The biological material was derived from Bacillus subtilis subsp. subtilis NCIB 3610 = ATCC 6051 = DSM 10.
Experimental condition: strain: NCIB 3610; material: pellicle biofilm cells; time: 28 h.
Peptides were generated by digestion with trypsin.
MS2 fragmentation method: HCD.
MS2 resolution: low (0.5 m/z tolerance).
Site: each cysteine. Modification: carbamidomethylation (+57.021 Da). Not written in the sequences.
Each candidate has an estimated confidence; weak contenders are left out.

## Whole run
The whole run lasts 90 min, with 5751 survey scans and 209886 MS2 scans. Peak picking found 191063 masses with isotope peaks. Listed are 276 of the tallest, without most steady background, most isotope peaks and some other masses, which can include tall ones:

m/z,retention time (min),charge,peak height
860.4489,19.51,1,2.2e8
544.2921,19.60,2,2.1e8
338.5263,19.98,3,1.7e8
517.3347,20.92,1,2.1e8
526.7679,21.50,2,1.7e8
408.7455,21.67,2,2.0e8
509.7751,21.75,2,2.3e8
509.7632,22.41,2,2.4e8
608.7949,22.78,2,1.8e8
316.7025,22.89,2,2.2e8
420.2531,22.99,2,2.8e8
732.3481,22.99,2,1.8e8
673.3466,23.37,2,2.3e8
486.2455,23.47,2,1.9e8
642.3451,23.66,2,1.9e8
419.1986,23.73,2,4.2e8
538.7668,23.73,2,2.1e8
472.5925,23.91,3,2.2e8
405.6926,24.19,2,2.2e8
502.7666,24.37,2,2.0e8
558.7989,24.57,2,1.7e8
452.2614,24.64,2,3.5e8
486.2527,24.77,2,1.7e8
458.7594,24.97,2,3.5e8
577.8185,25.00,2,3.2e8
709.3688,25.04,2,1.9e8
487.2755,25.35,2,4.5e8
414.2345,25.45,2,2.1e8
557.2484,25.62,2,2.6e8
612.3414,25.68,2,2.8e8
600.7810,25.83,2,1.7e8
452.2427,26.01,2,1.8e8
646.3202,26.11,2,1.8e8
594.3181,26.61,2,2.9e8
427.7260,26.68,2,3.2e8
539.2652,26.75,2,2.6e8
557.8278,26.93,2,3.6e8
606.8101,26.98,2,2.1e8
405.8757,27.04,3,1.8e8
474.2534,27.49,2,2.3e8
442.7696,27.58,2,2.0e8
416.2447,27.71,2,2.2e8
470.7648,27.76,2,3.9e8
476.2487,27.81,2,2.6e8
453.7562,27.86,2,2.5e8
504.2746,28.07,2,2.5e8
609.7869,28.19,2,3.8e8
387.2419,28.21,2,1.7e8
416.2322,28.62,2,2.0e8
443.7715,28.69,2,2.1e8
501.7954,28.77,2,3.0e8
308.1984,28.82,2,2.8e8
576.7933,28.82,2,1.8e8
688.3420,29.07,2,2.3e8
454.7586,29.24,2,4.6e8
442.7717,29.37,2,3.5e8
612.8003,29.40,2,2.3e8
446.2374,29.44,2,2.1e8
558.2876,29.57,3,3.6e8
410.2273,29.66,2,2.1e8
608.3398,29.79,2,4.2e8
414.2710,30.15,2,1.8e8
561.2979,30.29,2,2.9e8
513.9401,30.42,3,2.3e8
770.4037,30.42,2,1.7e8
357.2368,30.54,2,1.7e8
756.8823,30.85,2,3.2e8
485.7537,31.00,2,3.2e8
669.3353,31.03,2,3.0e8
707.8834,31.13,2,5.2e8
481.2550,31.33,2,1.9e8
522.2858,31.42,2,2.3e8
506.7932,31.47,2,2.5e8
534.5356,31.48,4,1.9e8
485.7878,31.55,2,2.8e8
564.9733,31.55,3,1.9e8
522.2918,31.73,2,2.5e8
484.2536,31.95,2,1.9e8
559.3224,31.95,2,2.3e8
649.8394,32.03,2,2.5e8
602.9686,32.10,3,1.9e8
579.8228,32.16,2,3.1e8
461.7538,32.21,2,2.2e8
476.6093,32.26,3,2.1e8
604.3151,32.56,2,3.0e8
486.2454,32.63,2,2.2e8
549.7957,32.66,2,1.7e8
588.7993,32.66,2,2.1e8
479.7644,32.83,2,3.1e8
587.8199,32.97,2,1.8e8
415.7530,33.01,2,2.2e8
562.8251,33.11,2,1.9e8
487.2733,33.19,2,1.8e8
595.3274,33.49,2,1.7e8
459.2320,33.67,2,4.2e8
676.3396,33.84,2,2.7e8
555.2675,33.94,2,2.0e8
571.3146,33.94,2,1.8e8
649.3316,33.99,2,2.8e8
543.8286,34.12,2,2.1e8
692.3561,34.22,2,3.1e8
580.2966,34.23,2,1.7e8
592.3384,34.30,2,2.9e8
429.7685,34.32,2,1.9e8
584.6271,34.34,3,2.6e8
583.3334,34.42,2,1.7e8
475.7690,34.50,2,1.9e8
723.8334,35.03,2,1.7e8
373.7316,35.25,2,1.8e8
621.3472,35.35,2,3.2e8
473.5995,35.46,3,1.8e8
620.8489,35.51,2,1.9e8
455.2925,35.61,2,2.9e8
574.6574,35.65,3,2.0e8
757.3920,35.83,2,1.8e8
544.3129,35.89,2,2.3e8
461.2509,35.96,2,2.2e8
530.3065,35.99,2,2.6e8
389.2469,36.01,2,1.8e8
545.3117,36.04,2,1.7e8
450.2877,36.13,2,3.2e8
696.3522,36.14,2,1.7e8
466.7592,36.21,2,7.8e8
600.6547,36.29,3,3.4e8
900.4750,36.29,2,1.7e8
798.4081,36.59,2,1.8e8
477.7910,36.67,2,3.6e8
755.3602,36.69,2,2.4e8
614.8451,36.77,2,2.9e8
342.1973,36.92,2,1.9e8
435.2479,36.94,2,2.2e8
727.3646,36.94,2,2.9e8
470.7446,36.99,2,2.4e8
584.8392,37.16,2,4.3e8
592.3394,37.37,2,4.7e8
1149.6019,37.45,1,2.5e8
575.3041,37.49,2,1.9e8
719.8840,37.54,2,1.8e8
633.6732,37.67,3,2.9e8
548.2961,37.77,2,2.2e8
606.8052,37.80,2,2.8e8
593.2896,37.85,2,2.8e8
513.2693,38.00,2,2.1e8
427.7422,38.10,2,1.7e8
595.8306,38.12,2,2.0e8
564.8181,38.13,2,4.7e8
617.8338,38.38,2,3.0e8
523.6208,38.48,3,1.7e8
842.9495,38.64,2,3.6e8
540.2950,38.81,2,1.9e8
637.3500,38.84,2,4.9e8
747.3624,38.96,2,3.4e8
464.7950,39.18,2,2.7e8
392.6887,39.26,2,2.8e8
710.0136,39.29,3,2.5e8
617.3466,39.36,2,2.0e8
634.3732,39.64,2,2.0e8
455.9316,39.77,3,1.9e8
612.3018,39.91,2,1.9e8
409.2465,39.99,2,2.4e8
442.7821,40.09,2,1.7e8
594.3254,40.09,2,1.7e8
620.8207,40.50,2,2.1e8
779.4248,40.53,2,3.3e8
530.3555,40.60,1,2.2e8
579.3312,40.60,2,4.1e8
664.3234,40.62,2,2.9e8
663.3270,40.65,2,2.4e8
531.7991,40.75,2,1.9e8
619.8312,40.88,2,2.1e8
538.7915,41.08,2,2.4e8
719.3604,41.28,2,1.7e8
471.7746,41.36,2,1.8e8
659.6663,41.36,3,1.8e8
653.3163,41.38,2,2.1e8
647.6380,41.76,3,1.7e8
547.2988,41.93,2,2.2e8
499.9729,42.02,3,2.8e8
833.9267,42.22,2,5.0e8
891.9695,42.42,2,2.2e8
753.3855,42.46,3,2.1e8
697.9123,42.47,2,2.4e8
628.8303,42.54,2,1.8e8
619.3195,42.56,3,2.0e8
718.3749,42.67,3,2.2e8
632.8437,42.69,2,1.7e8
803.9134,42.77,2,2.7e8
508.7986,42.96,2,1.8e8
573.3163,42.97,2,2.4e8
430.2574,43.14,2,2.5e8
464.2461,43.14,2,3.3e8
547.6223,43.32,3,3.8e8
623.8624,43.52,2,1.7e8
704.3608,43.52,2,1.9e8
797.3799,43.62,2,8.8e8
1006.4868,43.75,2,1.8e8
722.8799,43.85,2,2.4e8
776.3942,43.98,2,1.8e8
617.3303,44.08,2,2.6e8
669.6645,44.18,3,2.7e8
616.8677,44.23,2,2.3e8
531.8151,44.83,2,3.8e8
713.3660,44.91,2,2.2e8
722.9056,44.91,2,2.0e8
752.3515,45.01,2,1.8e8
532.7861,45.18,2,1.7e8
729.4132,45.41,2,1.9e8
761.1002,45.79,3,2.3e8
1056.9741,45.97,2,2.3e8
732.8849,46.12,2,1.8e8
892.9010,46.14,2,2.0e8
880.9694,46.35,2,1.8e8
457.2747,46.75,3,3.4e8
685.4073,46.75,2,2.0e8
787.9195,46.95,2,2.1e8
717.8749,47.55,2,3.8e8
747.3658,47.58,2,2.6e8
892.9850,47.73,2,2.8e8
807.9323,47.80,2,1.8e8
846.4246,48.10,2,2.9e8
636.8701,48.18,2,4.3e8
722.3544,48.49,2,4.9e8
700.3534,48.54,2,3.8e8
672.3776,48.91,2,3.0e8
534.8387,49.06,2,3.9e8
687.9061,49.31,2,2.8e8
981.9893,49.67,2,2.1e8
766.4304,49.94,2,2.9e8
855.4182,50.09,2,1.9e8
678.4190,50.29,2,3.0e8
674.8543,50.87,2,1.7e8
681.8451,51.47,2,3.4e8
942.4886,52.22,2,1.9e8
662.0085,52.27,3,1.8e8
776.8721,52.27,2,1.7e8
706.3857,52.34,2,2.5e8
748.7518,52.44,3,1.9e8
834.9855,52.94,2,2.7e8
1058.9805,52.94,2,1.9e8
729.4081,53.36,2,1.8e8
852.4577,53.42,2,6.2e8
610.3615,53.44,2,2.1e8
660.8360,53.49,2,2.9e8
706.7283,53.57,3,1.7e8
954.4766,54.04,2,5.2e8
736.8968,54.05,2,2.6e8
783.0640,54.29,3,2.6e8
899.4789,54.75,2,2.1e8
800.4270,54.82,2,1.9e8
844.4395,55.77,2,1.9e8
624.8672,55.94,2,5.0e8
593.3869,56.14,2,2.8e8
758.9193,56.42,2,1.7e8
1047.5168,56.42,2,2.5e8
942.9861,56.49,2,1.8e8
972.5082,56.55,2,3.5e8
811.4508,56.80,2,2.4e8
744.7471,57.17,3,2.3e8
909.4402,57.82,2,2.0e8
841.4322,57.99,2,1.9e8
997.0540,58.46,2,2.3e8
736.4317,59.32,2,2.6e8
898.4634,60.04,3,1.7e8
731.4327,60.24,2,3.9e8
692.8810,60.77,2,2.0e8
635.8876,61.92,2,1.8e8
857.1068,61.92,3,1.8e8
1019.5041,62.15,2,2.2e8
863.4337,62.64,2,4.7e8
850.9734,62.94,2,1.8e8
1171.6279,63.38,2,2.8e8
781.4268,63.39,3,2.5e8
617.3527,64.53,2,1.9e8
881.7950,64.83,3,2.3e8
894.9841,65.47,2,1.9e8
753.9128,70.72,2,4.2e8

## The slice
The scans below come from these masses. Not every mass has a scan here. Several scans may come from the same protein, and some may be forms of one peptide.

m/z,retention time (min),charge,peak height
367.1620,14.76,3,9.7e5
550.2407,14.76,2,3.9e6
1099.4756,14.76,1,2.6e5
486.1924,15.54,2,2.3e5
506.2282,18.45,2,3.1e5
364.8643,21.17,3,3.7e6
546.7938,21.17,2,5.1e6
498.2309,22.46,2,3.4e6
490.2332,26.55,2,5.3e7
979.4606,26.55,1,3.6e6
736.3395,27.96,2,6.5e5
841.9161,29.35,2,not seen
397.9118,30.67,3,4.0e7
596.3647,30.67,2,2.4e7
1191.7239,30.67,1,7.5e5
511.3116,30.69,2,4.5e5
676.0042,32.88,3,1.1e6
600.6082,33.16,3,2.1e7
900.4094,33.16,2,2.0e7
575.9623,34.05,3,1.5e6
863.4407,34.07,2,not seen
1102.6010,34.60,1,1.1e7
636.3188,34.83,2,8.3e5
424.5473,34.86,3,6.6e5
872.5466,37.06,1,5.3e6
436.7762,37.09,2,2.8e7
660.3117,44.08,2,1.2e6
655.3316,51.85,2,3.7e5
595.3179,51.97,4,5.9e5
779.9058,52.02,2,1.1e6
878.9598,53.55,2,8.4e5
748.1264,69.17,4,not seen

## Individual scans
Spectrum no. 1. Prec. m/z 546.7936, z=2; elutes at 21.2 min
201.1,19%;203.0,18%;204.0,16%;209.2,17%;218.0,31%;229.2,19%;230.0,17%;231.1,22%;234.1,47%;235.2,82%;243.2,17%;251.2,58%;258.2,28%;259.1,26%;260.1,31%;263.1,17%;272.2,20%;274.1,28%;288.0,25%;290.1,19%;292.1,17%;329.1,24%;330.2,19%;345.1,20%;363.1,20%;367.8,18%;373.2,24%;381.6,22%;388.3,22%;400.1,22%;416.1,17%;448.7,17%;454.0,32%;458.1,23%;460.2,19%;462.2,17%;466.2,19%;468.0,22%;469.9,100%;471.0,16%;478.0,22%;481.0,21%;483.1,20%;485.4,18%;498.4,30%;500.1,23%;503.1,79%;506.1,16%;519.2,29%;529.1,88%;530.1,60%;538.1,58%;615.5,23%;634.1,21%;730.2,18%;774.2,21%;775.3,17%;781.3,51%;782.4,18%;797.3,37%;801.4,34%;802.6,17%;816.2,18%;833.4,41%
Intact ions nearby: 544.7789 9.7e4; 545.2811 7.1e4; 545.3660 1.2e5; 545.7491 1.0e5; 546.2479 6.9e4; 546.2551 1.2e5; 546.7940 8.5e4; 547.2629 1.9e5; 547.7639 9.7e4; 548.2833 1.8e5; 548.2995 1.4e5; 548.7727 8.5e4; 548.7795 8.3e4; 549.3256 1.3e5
Proposed peptide: PGHADLNGAIK, confident, 99%
From: Chorismate synthase (aroC, P31104)
Interpreted peaks: y2+ at 260.1 | b3-H2O+ at 274.1 | b3+ at 292.1 | b4-H2O+ at 345.1 | b4+ at 363.1 | y4+ at 388.3 | b5-H2O+ at 460.2 | y9++ at 469.9 | b5+ at 478.0 | y10++ at 498.4 | p-H2O++ at 538.1 | y6+ at 615.5 | y7+ at 730.2 | y8+ at 801.4 | y8+ M+1 at 802.6 | b9+ at 833.4

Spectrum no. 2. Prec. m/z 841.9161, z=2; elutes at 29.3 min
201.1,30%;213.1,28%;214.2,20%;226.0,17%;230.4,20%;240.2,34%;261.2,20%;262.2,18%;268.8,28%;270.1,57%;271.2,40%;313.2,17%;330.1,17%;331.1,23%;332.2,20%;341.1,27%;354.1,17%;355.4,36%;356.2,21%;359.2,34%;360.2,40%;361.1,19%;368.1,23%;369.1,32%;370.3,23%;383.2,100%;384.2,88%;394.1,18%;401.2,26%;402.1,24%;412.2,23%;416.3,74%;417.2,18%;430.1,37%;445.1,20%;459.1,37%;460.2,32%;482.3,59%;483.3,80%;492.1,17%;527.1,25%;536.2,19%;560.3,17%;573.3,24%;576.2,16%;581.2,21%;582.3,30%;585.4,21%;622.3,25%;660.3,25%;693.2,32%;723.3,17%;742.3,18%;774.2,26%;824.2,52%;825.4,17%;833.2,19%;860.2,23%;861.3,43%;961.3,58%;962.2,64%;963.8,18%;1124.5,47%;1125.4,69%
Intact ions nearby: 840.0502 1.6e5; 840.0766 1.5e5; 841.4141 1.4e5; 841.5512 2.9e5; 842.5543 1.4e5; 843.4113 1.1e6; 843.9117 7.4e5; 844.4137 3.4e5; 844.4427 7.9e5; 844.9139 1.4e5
Proposed peptide: AEKTEYTSIEDLQR, probable, 90%
From: Chorismate synthase (aroC, P31104)
Interpreted peaks: b2+ at 201.1 | b4-H2O+ at 412.2 | y3+ at 416.3 | y3+ M+1 at 417.2 | b4+ at 430.1 | y5+ at 660.3 | p-H2O++ at 833.2 | y7+ at 860.2 | y8+ at 961.3 | y9+ at 1124.5

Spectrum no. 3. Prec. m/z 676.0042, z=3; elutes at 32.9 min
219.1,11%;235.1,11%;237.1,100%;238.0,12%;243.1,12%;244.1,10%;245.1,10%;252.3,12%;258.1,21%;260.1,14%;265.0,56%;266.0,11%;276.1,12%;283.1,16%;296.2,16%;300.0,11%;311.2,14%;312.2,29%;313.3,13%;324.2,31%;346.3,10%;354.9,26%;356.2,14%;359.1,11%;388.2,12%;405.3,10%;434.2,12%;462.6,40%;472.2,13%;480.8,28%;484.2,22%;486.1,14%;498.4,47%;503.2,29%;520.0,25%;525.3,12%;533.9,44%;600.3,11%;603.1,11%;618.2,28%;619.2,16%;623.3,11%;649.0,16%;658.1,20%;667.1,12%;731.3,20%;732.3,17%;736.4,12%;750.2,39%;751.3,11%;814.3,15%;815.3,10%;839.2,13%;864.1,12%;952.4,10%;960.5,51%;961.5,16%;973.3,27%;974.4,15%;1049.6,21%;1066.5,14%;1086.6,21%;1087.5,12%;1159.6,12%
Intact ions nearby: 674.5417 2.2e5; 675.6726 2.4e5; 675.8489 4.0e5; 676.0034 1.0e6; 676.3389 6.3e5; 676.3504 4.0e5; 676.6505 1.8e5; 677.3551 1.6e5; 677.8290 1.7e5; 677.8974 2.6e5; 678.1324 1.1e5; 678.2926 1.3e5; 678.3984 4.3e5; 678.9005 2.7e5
Proposed peptide: HWTK(but)IMGAAPITEDEEK, probable, 90%
From: Chorismate synthase (aroC, P31104)
Interpreted peaks: y2-H2O+ at 258.1 | y2+ at 276.1 | b4++ at 312.2 | b2+ at 324.2 | y3+ at 405.3 | b6++ at 434.2 | b7++ at 462.6 | y8++ at 480.8 | b8++ at 498.4 | y4-NH3+ or b13+++ at 503.2 | y4+ at 520.0 | b9++ at 533.9 | b4+ at 623.3 | b5+ at 736.4 | y6+ at 750.2 | y6+ M+1 at 751.3 | y8+ at 960.5 | y8+ M+1 at 961.5 | b9+ at 1066.5 | y11+ at 1159.6

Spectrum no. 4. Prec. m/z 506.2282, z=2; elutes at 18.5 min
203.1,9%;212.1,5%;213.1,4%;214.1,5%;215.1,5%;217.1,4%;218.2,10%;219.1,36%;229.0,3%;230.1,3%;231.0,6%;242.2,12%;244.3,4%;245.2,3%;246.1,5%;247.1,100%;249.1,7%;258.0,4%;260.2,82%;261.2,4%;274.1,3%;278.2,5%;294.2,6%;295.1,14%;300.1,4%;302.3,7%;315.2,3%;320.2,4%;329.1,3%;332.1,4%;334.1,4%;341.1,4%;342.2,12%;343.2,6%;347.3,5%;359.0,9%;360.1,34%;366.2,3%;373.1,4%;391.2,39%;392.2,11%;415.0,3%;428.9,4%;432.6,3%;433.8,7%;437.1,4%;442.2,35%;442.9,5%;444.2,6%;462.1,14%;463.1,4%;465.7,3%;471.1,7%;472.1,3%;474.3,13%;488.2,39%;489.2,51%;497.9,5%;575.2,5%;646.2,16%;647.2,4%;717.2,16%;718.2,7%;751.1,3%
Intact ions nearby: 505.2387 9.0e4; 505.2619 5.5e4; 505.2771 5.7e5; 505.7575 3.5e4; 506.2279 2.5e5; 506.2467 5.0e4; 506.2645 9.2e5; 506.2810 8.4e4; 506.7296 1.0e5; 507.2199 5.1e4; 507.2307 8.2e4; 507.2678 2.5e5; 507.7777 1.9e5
Proposed peptide: M(ox)M(ox)AAIDEAK, probable, 90%
From: Chorismate synthase (aroC, P31104)
Interpreted peaks: y2+ at 218.2 | b2+ at 295.1 | y3-H2O+ at 329.1 | y3+ at 347.3 | y7++ at 359.0 | b3+ at 366.2 | b4+ at 437.1 | y4-H2O+ at 444.2 | y4+ at 462.1 | y4+ M+1 at 463.1 | y5+ at 575.2 | y6+ at 646.2 | y7+ at 717.2 | y7+ M+1 at 718.2

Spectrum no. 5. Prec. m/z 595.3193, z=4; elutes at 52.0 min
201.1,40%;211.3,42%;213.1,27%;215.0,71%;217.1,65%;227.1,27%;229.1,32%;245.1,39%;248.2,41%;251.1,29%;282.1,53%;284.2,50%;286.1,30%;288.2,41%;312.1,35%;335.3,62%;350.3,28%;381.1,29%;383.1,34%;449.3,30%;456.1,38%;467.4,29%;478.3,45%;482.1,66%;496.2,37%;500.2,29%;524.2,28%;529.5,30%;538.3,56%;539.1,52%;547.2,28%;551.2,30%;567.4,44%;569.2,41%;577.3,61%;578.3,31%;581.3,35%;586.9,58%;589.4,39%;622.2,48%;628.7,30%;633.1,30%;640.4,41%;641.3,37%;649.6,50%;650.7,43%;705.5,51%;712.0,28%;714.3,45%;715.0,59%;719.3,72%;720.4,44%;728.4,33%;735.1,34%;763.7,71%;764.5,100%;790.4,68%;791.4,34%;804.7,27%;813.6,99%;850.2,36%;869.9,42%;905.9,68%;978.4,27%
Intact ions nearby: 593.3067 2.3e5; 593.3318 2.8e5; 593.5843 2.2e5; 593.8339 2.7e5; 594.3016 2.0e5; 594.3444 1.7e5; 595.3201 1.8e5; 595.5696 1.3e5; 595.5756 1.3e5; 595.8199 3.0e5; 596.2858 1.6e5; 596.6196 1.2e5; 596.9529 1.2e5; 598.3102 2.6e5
Proposed peptide: TLGSPIALVVENNDWK(but)HWTK, likely, 75% / something else, unlikely, 25%
From: Chorismate synthase (aroC, P31104), if the peptide is right
Interpreted peaks: b2+ at 215.0 | y2+ at 248.2 | b5+ at 456.1 | b10-H2O++ at 467.4 | b7+ at 640.4 | y10++ at 714.3 | y12++ at 813.6 | y13++ at 869.9 | y14++ at 905.9

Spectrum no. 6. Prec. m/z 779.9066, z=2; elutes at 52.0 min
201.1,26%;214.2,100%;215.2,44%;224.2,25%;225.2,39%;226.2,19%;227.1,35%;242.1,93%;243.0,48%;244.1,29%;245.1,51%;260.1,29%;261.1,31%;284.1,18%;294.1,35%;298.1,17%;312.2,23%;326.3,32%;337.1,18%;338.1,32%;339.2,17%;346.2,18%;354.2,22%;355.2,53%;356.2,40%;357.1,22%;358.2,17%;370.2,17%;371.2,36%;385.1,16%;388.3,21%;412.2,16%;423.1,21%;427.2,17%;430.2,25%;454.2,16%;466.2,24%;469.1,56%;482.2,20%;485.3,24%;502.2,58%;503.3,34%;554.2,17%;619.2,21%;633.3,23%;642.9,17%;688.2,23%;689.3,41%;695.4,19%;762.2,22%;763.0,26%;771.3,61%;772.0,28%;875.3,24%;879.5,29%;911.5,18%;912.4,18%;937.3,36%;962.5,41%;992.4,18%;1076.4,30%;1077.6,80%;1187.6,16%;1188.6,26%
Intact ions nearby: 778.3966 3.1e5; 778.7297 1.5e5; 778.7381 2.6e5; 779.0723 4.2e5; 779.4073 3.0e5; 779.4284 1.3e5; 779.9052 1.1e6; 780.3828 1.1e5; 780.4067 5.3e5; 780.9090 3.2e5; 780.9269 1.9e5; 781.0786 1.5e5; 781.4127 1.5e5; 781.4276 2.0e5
Proposed peptide: QLLQDSWWNQLK, confident, 99%
From: Uracil-DNA glycosylase (ung, P39615)
Interpreted peaks: a2+ at 214.2 | b2-H2O+ at 224.2 | b2+ at 242.1 | y2+ at 260.1 | b3-H2O+ at 337.1 | b3-NH3+ at 338.1 | b3+ at 355.2 | y3-H2O+ at 370.2 | y3+ at 388.3 | b4-NH3+ at 466.2 | y4-NH3+ at 485.3 | y4+ at 502.2 | y5+ at 688.2 | p-H2O++ at 771.3 | y8+ at 1076.4

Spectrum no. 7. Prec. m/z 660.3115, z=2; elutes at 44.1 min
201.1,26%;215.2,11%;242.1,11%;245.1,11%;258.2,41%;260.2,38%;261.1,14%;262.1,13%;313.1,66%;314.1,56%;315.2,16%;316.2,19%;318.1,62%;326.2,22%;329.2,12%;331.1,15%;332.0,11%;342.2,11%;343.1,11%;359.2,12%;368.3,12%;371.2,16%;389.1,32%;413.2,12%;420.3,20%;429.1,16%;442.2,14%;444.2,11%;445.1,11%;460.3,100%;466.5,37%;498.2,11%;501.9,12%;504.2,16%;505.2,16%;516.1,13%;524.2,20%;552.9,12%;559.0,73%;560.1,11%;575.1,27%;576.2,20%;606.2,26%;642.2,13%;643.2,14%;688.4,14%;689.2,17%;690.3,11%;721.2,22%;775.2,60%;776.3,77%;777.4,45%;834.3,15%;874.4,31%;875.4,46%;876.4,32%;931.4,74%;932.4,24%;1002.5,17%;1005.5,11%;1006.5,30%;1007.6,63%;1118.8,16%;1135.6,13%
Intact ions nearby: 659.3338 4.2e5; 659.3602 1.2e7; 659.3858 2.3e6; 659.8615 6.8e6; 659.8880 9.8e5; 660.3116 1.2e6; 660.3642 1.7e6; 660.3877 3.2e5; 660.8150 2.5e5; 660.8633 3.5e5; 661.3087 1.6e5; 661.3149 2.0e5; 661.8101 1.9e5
Proposed peptide: MGEAPIDWCIK, confident, 99%
From: Uracil-DNA glycosylase (ung, P39615)
Interpreted peaks: y2-H2O+ at 242.1 | y2+ at 260.2 | b3+ at 318.1 | b4-H2O+ at 371.2 | b4+ at 389.1 | y3+ at 420.3 | y7++ at 466.5 | y8++ at 501.9 | y4+ at 606.2 | y5+ at 721.2 | y6+ at 834.3 | y7+ at 931.4 | y7+ M+1 at 932.4 | y8+ at 1002.5

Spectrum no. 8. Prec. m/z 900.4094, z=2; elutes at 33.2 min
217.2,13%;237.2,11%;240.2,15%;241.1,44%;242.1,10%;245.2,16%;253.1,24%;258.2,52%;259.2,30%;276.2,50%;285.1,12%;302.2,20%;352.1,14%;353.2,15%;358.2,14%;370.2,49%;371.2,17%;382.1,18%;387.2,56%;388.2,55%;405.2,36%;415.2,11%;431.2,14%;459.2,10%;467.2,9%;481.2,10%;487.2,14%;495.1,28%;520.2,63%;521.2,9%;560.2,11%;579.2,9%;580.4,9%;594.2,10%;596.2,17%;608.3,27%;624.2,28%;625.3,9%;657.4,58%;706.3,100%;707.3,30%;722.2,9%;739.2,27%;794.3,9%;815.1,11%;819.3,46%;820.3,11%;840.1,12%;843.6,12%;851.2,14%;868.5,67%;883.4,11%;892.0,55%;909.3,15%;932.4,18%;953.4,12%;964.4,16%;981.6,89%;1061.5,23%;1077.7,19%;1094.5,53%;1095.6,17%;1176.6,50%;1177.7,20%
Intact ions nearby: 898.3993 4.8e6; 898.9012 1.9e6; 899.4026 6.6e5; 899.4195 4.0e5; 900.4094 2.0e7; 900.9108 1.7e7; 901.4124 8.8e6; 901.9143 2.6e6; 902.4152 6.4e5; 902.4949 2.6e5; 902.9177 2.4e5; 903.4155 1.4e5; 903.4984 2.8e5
Proposed peptide: NGSEVHDEIIWDEEK, confident, 99%
From: Chorismate synthase (aroC, P31104)
Interpreted peaks: b3-H2O+ at 241.1 | y2+ at 276.2 | b4-H2O+ or b7++ at 370.2 | y3+ at 405.2 | a5+ at 459.2 | b5+ at 487.2 | y4+ at 520.2 | y4+ M+1 at 521.2 | a6+ at 596.2 | b6+ at 624.2 | b6+ M+1 at 625.3 | y10++ at 657.4 | y5+ at 706.3 | y5+ M+1 at 707.3 | b7-NH3+ at 722.2 | b7+ at 739.2 | y13++ at 815.1 | y6+ at 819.3 | y6+ M+1 at 820.3 | y14++ at 843.6 | b8-NH3+ at 851.2 | b8+ at 868.5 | y7+ at 932.4 | b9-NH3+ at 964.4 | b9+ at 981.6 | y8+ at 1061.5 | b10+ at 1094.5 | b10+ M+1 at 1095.6 | y9+ at 1176.6 | y9+ M+1 at 1177.7

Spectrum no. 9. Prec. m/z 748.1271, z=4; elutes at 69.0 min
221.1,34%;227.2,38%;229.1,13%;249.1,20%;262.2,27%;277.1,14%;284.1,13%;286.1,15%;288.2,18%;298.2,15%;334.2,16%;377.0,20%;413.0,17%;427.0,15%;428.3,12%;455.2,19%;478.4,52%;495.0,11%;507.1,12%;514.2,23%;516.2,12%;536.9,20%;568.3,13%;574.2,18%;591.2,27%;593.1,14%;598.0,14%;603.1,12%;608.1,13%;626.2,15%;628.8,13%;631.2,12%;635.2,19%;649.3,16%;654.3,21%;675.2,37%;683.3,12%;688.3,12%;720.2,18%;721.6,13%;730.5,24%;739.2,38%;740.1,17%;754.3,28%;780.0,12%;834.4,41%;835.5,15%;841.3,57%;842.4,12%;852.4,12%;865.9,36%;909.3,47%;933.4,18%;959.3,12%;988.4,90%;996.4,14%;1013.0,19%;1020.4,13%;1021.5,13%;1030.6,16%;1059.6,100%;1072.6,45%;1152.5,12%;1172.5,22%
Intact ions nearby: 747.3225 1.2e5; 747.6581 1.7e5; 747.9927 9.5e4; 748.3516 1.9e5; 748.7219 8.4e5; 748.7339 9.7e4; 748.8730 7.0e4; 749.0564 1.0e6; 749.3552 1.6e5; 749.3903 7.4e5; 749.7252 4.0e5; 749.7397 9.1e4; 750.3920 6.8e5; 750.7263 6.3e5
Proposed peptide: ANGDSIGGIVEVIVEGMPVGVGSYVHYDR, possible, 60% / SGKLVVGATMKPGDWSETPDLGGLESVMK, unlikely, 25%
Different peptides fit this precursor.
From: Chorismate synthase (aroC, P31104), if the peptide is right
Interpreted peaks, taking the likeliest candidate: y3++ at 227.2 | y12++ at 675.2 | y6+ at 852.4 | y8+ at 996.4 | y10+ at 1152.5

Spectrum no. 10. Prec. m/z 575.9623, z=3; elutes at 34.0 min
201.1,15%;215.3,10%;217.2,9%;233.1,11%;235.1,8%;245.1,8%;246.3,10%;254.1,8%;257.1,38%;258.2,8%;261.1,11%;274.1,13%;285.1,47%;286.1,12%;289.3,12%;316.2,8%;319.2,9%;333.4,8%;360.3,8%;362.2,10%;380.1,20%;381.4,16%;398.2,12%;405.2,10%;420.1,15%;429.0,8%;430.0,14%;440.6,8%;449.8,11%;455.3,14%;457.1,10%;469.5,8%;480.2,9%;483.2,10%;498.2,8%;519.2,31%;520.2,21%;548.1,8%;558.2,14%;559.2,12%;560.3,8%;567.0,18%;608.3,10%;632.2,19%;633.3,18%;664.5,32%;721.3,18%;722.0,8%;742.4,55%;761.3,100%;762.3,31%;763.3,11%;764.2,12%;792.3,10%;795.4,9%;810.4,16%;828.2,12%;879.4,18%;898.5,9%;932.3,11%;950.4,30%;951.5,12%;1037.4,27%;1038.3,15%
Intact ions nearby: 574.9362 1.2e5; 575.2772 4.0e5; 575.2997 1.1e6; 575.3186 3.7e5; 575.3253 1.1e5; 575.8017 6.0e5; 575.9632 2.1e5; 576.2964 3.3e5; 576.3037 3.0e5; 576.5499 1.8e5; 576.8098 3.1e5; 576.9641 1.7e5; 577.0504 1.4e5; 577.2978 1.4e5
Proposed peptide: HFIIESTHPSPFSAR, confident, 99%
From: Uracil-DNA glycosylase (ung, P39615)
Interpreted peaks: y2+ at 246.3 | a2+ at 257.1 | b2+ at 285.1 | y5++ at 289.3 | y3-NH3+ at 316.2 | y3+ at 333.4 | b3-H2O+ at 380.1 | b3+ at 398.2 | y8-H2O++ at 440.6 | y8++ at 449.8 | y4+ at 480.2 | b8++ or a4+ at 483.2 | y11++ at 608.3 | y6+ at 664.5 | y13++ at 721.3 | y7+ at 761.3 | y7+ M+1 at 762.3 | y14++ at 795.4 | b7+ at 828.2 | y8+ at 898.5

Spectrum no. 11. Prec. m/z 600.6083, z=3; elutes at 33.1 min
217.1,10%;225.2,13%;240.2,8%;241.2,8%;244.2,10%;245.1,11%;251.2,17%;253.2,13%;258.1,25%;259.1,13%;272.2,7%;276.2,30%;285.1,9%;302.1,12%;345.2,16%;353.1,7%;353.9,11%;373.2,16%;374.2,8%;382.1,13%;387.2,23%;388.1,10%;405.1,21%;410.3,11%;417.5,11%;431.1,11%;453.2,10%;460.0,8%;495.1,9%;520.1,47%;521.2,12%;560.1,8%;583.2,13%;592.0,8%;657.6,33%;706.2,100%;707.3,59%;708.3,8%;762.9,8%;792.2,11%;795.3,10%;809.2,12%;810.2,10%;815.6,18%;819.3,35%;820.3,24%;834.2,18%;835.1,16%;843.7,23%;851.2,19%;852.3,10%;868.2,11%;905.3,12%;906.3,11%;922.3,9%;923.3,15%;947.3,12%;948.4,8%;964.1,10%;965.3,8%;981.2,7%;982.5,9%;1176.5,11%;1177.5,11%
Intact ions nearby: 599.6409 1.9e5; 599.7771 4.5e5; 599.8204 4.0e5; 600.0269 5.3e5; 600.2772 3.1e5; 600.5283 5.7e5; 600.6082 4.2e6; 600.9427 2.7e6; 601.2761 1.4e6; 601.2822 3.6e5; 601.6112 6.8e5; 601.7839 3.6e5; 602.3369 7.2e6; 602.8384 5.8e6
The same neutral mass as scan 8, at another charge and at about the same time. Shared peaks include that scan's b9+, y2+, y3+, y4+, y5+, y6+, y9+ and y10++.
Proposed peptide: NGSEVHDEIIWDEEK, confident, 99%
From: Chorismate synthase (aroC, P31104)
Interpreted peaks: y2-H2O+ at 258.1 | y2+ at 276.2 | y3-H2O+ at 387.2 | y3+ at 405.1 | y6++ at 410.3 | y4+ at 520.1 | y4+ M+1 at 521.2 | y10++ at 657.6 | y5+ at 706.2 | y5+ M+1 at 707.3 | y6+ at 819.3 | y6+ M+1 at 820.3 | b8+ at 868.2 | b9+ at 981.2 | y9+ at 1176.5

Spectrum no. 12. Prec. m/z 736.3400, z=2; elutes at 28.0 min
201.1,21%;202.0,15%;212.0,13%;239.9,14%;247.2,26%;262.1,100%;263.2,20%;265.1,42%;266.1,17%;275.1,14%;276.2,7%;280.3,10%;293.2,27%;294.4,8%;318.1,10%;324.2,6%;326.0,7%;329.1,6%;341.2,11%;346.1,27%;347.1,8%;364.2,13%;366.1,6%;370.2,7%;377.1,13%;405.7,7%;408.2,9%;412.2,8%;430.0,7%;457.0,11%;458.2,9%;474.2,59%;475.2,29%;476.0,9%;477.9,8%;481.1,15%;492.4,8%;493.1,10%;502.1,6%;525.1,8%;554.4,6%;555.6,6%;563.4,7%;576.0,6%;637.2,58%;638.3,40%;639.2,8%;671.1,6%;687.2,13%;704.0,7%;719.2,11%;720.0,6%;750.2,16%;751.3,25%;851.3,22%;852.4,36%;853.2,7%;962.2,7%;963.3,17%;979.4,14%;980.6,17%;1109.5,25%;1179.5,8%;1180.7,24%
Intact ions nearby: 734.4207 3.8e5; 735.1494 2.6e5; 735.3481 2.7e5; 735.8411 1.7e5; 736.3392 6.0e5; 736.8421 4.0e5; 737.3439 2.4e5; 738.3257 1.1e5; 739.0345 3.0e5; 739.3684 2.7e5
Proposed peptide: EYAEQTIYPDSR, confident, 99%
From: Uracil-DNA glycosylase (ung, P39615)
Interpreted peaks: y2+ at 262.1 | a2+ at 265.1 | b2-H2O+ at 275.1 | b2+ at 293.2 | b3-H2O+ at 346.1 | b3+ at 364.2 | y3+ at 377.1 | y4+ at 474.2 | b4+ at 493.1 | y5+ at 637.2 | y6+ at 750.2 | y7+ at 851.3 | y8+ at 979.4 | y10+ at 1179.5

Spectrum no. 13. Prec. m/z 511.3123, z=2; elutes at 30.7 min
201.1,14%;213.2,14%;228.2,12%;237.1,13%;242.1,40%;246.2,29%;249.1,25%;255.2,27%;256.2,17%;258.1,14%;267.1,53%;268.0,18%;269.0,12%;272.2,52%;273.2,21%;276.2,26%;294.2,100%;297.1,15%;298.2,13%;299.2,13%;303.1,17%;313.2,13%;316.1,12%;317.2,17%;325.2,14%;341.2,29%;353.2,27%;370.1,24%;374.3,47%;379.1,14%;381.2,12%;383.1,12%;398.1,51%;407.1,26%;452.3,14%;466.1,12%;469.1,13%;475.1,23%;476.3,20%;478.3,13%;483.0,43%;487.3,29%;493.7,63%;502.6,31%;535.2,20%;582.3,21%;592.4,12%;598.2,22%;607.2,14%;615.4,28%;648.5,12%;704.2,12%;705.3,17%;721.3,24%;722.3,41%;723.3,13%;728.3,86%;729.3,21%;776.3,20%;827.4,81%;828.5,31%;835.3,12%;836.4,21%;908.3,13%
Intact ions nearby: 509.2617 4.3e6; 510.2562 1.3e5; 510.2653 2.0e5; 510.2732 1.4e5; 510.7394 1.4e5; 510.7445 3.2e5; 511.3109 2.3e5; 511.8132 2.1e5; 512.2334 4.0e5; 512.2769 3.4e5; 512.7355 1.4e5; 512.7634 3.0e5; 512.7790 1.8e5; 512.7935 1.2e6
Proposed peptide: GHVLQIGAVK, confident, 99%
From: Chorismate synthase (aroC, P31104)
Interpreted peaks: y2-H2O+ at 228.2 | y2+ at 246.2 | b3-H2O+ at 276.2 | b3+ at 294.2 | y3+ at 317.2 | y4+ at 374.3 | a4+ at 379.1 | b4+ at 407.1 | y9++ at 483.0 | y5+ at 487.3 | p-H2O++ at 502.6 | b5+ at 535.2 | y6+ at 615.4 | b6+ at 648.5 | b7+ at 705.3 | y7+ at 728.3 | y7+ M+1 at 729.3 | b8+ at 776.3 | y8+ at 827.4 | y8+ M+1 at 828.5

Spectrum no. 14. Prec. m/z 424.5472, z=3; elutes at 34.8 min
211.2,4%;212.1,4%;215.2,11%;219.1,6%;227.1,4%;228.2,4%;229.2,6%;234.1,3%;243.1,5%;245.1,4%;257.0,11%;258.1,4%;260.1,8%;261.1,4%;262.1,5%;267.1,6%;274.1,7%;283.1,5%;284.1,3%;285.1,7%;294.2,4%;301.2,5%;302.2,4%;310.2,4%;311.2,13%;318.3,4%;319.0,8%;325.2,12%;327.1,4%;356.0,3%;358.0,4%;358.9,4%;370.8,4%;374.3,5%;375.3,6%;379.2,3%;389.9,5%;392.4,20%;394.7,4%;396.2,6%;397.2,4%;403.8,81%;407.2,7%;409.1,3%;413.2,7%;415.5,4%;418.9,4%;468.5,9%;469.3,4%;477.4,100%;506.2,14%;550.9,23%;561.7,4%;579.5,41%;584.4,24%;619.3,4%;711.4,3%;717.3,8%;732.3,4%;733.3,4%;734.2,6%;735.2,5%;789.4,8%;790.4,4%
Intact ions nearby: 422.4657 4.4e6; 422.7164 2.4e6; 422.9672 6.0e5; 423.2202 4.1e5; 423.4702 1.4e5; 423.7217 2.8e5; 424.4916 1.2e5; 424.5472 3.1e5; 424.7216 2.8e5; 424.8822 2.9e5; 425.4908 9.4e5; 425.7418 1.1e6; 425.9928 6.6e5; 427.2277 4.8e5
Proposed peptide: NGFFGSRPFSR, confident, 99%
From: Uracil-DNA glycosylase (ung, P39615)
Interpreted peaks: y7++ at 403.8 | y3+ at 409.1 | y8-H2O++ at 468.5 | y8++ at 477.4 | y4+ at 506.2 | y9++ at 550.9 | y10++ at 579.5

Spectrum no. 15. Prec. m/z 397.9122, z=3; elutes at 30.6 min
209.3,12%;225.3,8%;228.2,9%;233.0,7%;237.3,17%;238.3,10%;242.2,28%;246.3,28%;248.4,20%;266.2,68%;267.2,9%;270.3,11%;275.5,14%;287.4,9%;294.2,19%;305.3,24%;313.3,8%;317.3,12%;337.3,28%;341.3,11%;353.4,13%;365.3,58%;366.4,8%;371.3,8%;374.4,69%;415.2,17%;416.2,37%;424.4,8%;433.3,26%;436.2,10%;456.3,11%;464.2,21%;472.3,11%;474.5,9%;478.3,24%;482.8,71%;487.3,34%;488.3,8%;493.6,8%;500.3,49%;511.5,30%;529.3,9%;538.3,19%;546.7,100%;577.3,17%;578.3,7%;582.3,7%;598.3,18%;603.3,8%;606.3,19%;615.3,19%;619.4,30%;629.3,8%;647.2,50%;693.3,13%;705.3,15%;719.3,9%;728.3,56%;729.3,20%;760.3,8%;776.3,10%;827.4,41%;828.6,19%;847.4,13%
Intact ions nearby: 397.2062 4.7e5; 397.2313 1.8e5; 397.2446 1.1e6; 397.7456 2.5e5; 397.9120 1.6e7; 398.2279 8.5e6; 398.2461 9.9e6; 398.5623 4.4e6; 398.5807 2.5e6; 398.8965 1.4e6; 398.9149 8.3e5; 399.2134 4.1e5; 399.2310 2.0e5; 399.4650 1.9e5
Compared with scan 13, this peptide measures about 170.10 Da heavier. The two peak together, so the shorter may have broken off the longer in the ion source. The peaks in common include that scan's y2+, y3+, y4+, y5+, y6+, y7+, y8+ and y9++. Moved by the same mass: that scan's b3+ to 464.2 (b5+ here), b4+ to 577.3 (b6+ here), b5+ to 705.3 (b7+ here).
Proposed peptide: VAGHVLQIGAVK, confident, 99%
From: Chorismate synthase (aroC, P31104)
Interpreted peaks: b3+ or y2-H2O+ at 228.2 | b5++ at 233.0 | y2+ at 246.3 | y3+ at 317.3 | b7++ at 353.4 | y4+ at 374.4 | b5+ at 464.2 | y9++ at 482.8 | y5+ at 487.3 | y5+ M+1 at 488.3 | y10++ at 511.5 | y11++ at 546.7 | b6+ at 577.3 | b6+ M+1 at 578.3 | y6+ at 615.3 | b7+ at 705.3 | y7+ at 728.3 | y7+ M+1 at 729.3 | y8+ at 827.4 | y8+ M+1 at 828.6

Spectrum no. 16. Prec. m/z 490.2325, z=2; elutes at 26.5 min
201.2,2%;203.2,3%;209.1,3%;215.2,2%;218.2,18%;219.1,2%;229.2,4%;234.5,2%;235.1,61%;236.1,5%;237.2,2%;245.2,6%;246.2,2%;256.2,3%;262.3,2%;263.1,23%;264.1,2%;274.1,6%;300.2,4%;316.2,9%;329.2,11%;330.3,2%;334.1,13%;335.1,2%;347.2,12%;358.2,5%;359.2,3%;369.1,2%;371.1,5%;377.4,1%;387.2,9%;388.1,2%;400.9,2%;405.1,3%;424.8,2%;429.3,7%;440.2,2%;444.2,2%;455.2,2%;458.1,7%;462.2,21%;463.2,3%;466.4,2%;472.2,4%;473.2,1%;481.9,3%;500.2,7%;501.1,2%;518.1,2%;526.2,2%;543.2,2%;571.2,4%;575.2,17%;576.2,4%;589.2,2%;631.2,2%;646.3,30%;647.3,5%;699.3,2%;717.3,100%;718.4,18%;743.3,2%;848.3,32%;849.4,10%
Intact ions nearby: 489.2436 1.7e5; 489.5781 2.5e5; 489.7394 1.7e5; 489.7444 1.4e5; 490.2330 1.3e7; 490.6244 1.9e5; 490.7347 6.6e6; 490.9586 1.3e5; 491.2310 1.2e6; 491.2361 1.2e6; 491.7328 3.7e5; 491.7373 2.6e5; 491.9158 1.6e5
Relative to scan 4, this peptide measures about 31.99 Da lighter. The peaks in common include scan 4's y2+, y3+, y4+, y5+, y6+ and y7+. Moved by the same mass: scan 4's b2+ to 263.1, b3+ to 334.1, b4+ to 405.1.
Proposed peptide: MMAAIDEAK, confident, 99%
From: Chorismate synthase (aroC, P31104)
Interpreted peaks: y2-NH3+ at 201.2 | y2+ at 218.2 | a2+ at 235.1 | b2-H2O+ at 245.2 | b2+ at 263.1 | b3-H2O+ at 316.2 | y3-H2O+ at 329.2 | b3+ at 334.1 | y3+ at 347.2 | b4-H2O+ at 387.2 | b4-H2O+ M+1 at 388.1 | b4+ at 405.1 | y8++ at 424.8 | y4-H2O+ at 444.2 | y4+ at 462.2 | y4+ M+1 at 463.2 | b5-H2O+ at 500.2 | b5-H2O+ M+1 at 501.1 | y5+ at 575.2 | y5+ M+1 at 576.2 | y6+ at 646.3 | y6+ M+1 at 647.3 | y7+ at 717.3 | y7+ M+1 at 718.4 | y8+ at 848.3 | y8+ M+1 at 849.4

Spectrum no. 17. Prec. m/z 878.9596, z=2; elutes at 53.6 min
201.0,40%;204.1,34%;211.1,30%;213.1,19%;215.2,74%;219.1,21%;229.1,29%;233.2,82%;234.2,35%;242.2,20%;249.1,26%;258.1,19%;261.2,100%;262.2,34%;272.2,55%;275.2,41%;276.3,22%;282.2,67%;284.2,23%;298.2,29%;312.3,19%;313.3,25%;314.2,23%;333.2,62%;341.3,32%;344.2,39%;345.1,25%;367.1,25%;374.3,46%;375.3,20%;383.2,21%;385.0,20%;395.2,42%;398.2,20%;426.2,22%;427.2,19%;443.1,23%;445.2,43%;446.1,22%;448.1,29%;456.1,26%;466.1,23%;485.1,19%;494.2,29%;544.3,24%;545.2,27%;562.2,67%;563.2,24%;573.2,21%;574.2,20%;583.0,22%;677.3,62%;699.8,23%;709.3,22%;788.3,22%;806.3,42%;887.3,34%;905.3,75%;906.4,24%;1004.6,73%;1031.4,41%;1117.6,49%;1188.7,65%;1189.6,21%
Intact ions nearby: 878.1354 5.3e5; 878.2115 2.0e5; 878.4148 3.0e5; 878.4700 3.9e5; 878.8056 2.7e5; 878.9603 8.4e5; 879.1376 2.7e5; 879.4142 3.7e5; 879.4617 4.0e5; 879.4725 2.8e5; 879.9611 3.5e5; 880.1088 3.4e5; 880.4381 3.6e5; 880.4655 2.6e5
Proposed peptide: TLGSPIALVVEN(deam)NDWK, probable, 85% / TLGSPIALVVENN(deam)DWK, unlikely, 10%
The peaks do not settle the modification site.
From: Chorismate synthase (aroC, P31104)
Interpreted peaks, taking the likeliest candidate: b2+ at 215.2 | b3+ at 272.2 | y2+ at 333.2 | y3+ at 448.1 | b5+ at 456.1 | y4-H2O+ at 544.3 | y4-NH3+ at 545.2 | y4+ at 562.2 | y4+ M+1 at 563.2 | y5+ at 677.3 | y6-H2O+ at 788.3 | y6+ at 806.3 | y7+ at 905.3 | y7+ M+1 at 906.4 | y8+ at 1004.6 | y9+ at 1117.6 | y10+ at 1188.7 | y10+ M+1 at 1189.6

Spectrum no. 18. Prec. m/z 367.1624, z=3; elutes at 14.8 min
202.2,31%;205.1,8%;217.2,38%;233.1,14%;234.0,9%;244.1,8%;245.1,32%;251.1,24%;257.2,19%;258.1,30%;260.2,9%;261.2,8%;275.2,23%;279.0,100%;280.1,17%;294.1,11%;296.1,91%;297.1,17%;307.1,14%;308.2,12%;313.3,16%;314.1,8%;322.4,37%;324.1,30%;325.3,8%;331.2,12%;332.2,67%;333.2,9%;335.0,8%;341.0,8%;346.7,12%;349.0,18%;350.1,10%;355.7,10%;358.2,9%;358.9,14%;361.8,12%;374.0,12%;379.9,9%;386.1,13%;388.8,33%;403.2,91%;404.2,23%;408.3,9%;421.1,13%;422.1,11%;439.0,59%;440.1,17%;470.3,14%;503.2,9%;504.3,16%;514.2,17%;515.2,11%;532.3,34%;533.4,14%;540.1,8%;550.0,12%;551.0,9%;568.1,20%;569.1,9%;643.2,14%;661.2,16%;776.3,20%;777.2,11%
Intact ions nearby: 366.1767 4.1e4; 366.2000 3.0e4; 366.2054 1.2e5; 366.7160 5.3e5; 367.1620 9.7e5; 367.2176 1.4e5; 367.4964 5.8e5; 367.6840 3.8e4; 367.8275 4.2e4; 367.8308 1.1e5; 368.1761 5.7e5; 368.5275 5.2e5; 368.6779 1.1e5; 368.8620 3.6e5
Proposed peptide: CYDEEAGKK, confident, 99%
From: Chorismate synthase (aroC, P31104)
Interpreted peaks: y4++ at 202.2 | y2+ at 275.2 | a2+ at 296.1 | b2+ at 324.1 | y6++ at 331.2 | y3+ at 332.2 | b5++ at 349.0 | y7++ at 388.8 | y4+ at 403.2 | y4+ M+1 at 404.2 | b3-H2O+ at 421.1 | b3+ at 439.0 | b3+ M+1 at 440.1 | y8++ at 470.3 | y5+ at 532.3 | y5+ M+1 at 533.4 | b4-H2O+ at 550.0 | b4+ at 568.1 | b4+ M+1 at 569.1 | y6+ at 661.2 | y7+ at 776.3 | y7+ M+1 at 777.2

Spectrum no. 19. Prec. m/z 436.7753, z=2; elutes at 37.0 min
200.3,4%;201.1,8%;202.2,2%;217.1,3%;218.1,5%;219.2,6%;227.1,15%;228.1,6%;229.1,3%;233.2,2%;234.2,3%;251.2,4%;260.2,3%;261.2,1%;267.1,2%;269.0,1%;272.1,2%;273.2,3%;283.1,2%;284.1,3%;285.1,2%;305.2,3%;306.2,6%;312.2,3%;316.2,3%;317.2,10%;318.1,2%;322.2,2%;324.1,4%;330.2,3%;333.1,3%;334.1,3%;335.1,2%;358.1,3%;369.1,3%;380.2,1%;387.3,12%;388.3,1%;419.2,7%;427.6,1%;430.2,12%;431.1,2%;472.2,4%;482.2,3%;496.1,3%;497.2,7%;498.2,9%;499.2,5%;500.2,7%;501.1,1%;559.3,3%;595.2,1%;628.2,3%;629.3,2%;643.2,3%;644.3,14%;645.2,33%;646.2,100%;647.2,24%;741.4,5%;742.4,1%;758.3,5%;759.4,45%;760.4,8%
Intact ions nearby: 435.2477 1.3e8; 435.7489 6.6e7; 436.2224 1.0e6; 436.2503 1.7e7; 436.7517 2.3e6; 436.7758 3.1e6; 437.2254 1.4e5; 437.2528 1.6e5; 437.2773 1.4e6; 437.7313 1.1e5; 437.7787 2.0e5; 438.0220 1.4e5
Proposed peptide: ILSELGIK, probable, 90%
From: Chorismate synthase (aroC, P31104)
Interpreted peaks: b2+ at 227.1 | y2+ at 260.2 | y3+ at 317.2 | y4+ at 430.2 | y4+ M+1 at 431.1 | y5+ at 559.3 | y6-H2O+ at 628.2 | y6+ at 646.2 | y6+ M+1 at 647.2 | y7-H2O+ at 741.4 | y7+ at 759.4 | y7+ M+1 at 760.4

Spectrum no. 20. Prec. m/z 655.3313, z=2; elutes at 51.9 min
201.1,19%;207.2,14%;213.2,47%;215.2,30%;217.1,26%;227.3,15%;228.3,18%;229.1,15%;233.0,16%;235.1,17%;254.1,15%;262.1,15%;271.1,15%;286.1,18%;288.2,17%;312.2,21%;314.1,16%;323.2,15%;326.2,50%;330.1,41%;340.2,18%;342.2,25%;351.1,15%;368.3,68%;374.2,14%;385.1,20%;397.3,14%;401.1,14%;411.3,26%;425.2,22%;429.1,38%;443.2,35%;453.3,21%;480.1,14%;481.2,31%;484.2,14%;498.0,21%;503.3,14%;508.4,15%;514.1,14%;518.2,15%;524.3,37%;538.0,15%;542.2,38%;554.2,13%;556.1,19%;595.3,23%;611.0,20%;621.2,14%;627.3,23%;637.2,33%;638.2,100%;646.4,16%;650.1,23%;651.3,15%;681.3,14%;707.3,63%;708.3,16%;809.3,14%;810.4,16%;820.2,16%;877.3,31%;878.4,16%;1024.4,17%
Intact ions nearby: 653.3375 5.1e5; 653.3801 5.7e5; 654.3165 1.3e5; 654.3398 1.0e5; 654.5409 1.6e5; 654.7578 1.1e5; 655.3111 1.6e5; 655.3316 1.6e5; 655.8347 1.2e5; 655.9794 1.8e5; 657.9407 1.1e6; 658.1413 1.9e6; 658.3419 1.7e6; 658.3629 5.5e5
Proposed peptide: GVEFGIGFEAAGR, probable, 90%
From: Chorismate synthase (aroC, P31104)
Interpreted peaks: b3+ at 286.1 | y4+ at 374.2 | y5+ at 503.3 | p-H2O++ at 646.4 | y6+ at 650.1 | y7+ at 707.3 | y7+ M+1 at 708.3 | y8+ at 820.2 | y9+ at 877.3 | y9+ M+1 at 878.4 | y10+ at 1024.4

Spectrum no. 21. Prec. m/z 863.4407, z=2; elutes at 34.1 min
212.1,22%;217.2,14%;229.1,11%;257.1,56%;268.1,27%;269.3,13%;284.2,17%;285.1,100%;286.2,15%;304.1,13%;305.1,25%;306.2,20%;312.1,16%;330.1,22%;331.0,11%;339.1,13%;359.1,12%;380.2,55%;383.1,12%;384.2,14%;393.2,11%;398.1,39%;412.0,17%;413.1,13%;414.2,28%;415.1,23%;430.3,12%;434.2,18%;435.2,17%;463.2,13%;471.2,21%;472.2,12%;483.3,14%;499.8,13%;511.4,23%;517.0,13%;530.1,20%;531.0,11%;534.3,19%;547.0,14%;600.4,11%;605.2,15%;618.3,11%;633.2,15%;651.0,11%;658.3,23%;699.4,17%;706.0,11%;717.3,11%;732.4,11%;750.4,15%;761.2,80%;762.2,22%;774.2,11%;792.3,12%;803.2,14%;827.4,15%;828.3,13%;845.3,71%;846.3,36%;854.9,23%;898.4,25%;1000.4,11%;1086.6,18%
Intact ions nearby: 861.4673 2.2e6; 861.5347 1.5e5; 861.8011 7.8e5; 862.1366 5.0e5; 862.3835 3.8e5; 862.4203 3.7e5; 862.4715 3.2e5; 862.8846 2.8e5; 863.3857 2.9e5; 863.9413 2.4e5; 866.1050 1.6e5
Same neutral mass as scan 10, at another charge and at about the same time. The peaks in common include scan 10's b2+, b3+, y7+ and y8+.
Proposed peptide: HFIIESTHPSPFSAR, confident, 98%
From: Uracil-DNA glycosylase (ung, P39615)
Interpreted peaks: a2+ at 257.1 | b2+ at 285.1 | b3-H2O+ at 380.2 | b3+ at 398.1 | y4-NH3+ at 463.2 | a4+ or b8++ at 483.3 | b4+ at 511.4 | a6+ at 699.4 | y7+ at 761.2 | y7+ M+1 at 762.2 | y8+ at 898.4 | y10+ at 1086.6

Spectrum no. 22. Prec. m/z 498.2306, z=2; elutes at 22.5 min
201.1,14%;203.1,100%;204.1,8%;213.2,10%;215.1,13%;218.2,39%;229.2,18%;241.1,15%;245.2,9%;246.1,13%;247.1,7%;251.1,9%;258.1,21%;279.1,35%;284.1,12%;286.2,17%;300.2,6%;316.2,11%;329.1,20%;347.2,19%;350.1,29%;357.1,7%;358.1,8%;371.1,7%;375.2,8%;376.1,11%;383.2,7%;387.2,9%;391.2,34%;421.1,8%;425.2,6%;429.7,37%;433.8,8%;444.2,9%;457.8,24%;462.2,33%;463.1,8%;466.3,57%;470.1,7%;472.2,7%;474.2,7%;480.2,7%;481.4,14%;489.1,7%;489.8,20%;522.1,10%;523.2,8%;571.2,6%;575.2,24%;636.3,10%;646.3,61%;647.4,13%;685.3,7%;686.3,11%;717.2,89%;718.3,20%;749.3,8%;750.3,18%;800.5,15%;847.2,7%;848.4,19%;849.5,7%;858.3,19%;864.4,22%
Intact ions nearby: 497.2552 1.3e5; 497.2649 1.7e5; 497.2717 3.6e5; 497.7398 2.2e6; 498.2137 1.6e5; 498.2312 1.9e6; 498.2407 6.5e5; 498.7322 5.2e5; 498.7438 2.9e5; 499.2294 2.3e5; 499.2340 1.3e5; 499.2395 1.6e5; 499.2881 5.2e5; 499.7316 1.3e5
Compared with scan 4, this peptide measures about 16.00 Da lighter. Shared peaks include scan 4's y2+, y3+, y4+, y5+, y6+ and y7+. Moved by the same mass: scan 4's b2+ to 279.1, b3+ to 350.1, b4+ to 421.1.
Proposed peptide: M(ox)MAAIDEAK, possible, 50% / MM(ox)AAIDEAK, possible, 45%
The peaks do not settle the modification site.
From: Chorismate synthase (aroC, P31104)
Interpreted peaks, taking the likeliest candidate: y2-NH3+ at 201.1 | y2+ at 218.2 | a2+ at 251.1 | b2+ at 279.1 | y3-H2O+ at 329.1 | y3+ at 347.2 | b3+ at 350.1 | b4+ at 421.1 | y4-H2O+ at 444.2 | y4+ at 462.2 | y4+ M+1 at 463.1 | y5+ at 575.2 | y6+ at 646.3 | y6+ M+1 at 647.4 | y7+ at 717.2 | y7+ M+1 at 718.3 | y8+ at 848.4 | y8+ M+1 at 849.5

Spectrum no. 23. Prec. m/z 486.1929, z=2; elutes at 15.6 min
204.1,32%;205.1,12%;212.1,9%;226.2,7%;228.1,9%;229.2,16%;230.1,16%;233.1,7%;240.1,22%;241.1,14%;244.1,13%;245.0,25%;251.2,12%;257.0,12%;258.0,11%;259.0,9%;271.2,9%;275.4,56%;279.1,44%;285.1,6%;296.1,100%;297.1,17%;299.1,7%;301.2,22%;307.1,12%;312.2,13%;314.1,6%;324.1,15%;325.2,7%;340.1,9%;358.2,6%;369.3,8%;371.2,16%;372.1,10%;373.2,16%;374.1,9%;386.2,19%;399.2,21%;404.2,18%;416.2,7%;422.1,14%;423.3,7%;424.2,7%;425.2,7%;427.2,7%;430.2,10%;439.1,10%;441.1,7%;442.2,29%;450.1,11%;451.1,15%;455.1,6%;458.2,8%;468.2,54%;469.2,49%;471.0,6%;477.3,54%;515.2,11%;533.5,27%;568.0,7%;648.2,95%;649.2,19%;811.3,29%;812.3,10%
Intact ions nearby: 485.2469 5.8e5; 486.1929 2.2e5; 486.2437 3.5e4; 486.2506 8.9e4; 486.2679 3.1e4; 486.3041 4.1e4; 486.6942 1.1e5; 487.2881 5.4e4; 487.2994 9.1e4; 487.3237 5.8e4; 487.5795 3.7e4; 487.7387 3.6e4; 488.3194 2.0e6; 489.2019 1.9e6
Compared with scan 18, this peptide measures about 128.09 Da lighter. The peaks in common include scan 18's b2+, b3+ and b4+. Shifted by that mass: that scan's y3+ to 204.1 (y2+ here), y4+ to 275.4 (y3+ here), y5+ to 404.2 (y4+ here), y7+ to 648.2 (y6+ here).
Proposed peptide: CYDEEAGK, confident, 99%
From: Chorismate synthase (aroC, P31104)
Interpreted peaks: y2+ at 204.1 | y3+ at 275.4 | a2+ at 296.1 | b2+ at 324.1 | y4-H2O+ at 386.2 | y4+ at 404.2 | b3+ at 439.1 | p-H2O++ at 477.3 | b4+ at 568.0 | y6+ at 648.2 | y6+ M+1 at 649.2 | y7+ at 811.3 | y7+ M+1 at 812.3

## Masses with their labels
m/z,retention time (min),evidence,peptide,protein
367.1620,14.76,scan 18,CYDEEAGKK,aroC
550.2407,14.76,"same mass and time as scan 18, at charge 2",CYDEEAGKK,aroC
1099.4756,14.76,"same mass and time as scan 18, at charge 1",CYDEEAGKK,aroC
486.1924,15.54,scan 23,CYDEEAGK,aroC
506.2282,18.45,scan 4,M(ox)M(ox)AAIDEAK,aroC
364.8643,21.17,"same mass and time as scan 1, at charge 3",PGHADLNGAIK,aroC
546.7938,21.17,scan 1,PGHADLNGAIK,aroC
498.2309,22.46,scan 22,M(ox)MAAIDEAK (site uncertain),aroC
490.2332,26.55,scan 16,MMAAIDEAK,aroC
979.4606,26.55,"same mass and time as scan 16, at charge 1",MMAAIDEAK,aroC
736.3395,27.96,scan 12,EYAEQTIYPDSR,ung
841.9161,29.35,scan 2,AEKTEYTSIEDLQR,aroC
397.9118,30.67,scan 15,VAGHVLQIGAVK,aroC
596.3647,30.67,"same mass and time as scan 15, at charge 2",VAGHVLQIGAVK,aroC
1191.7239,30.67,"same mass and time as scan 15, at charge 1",VAGHVLQIGAVK,aroC
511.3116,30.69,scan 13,GHVLQIGAVK,aroC
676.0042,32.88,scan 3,HWTK(but)IMGAAPITEDEEK,aroC
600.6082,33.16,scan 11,NGSEVHDEIIWDEEK,aroC
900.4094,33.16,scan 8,NGSEVHDEIIWDEEK,aroC
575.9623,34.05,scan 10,HFIIESTHPSPFSAR,ung
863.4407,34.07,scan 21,HFIIESTHPSPFSAR,ung
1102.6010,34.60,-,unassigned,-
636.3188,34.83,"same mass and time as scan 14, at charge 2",NGFFGSRPFSR,ung
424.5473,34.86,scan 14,NGFFGSRPFSR,ung
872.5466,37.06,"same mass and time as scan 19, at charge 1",ILSELGIK,aroC
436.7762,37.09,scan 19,ILSELGIK,aroC
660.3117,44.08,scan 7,MGEAPIDWCIK,ung
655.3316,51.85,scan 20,GVEFGIGFEAAGR,aroC
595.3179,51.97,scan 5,TLGSPIALVVENNDWK(but)HWTK (uncertain),"aroC, if the peptide is right"
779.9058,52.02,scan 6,QLLQDSWWNQLK,ung
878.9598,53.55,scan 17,TLGSPIALVVEN(deam)NDWK (site uncertain),aroC
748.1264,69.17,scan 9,ANGDSIGGIVEVIVEGMPVGVGSYVHYDR (uncertain),"aroC, if the peptide is right"

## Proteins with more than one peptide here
- Scans 1, 2, 3, 4, 8, 11, 13, 15, 16, 17, 18, 19, 20, 22 and 23: 12 peptides of Chorismate synthase (aroC, P31104). These scans cover residues 67-99, 110-120, 151-184, 193-210 and 257-284 of its 390 residues. Scans 5 and 9 may belong here too.
- Scans 6, 7, 10, 12, 14 and 21: 5 peptides of Uracil-DNA glycosylase (ung, P39615). These scans cover residues 3-14, 32-43, 180-205 and 213-223 of its 225 residues.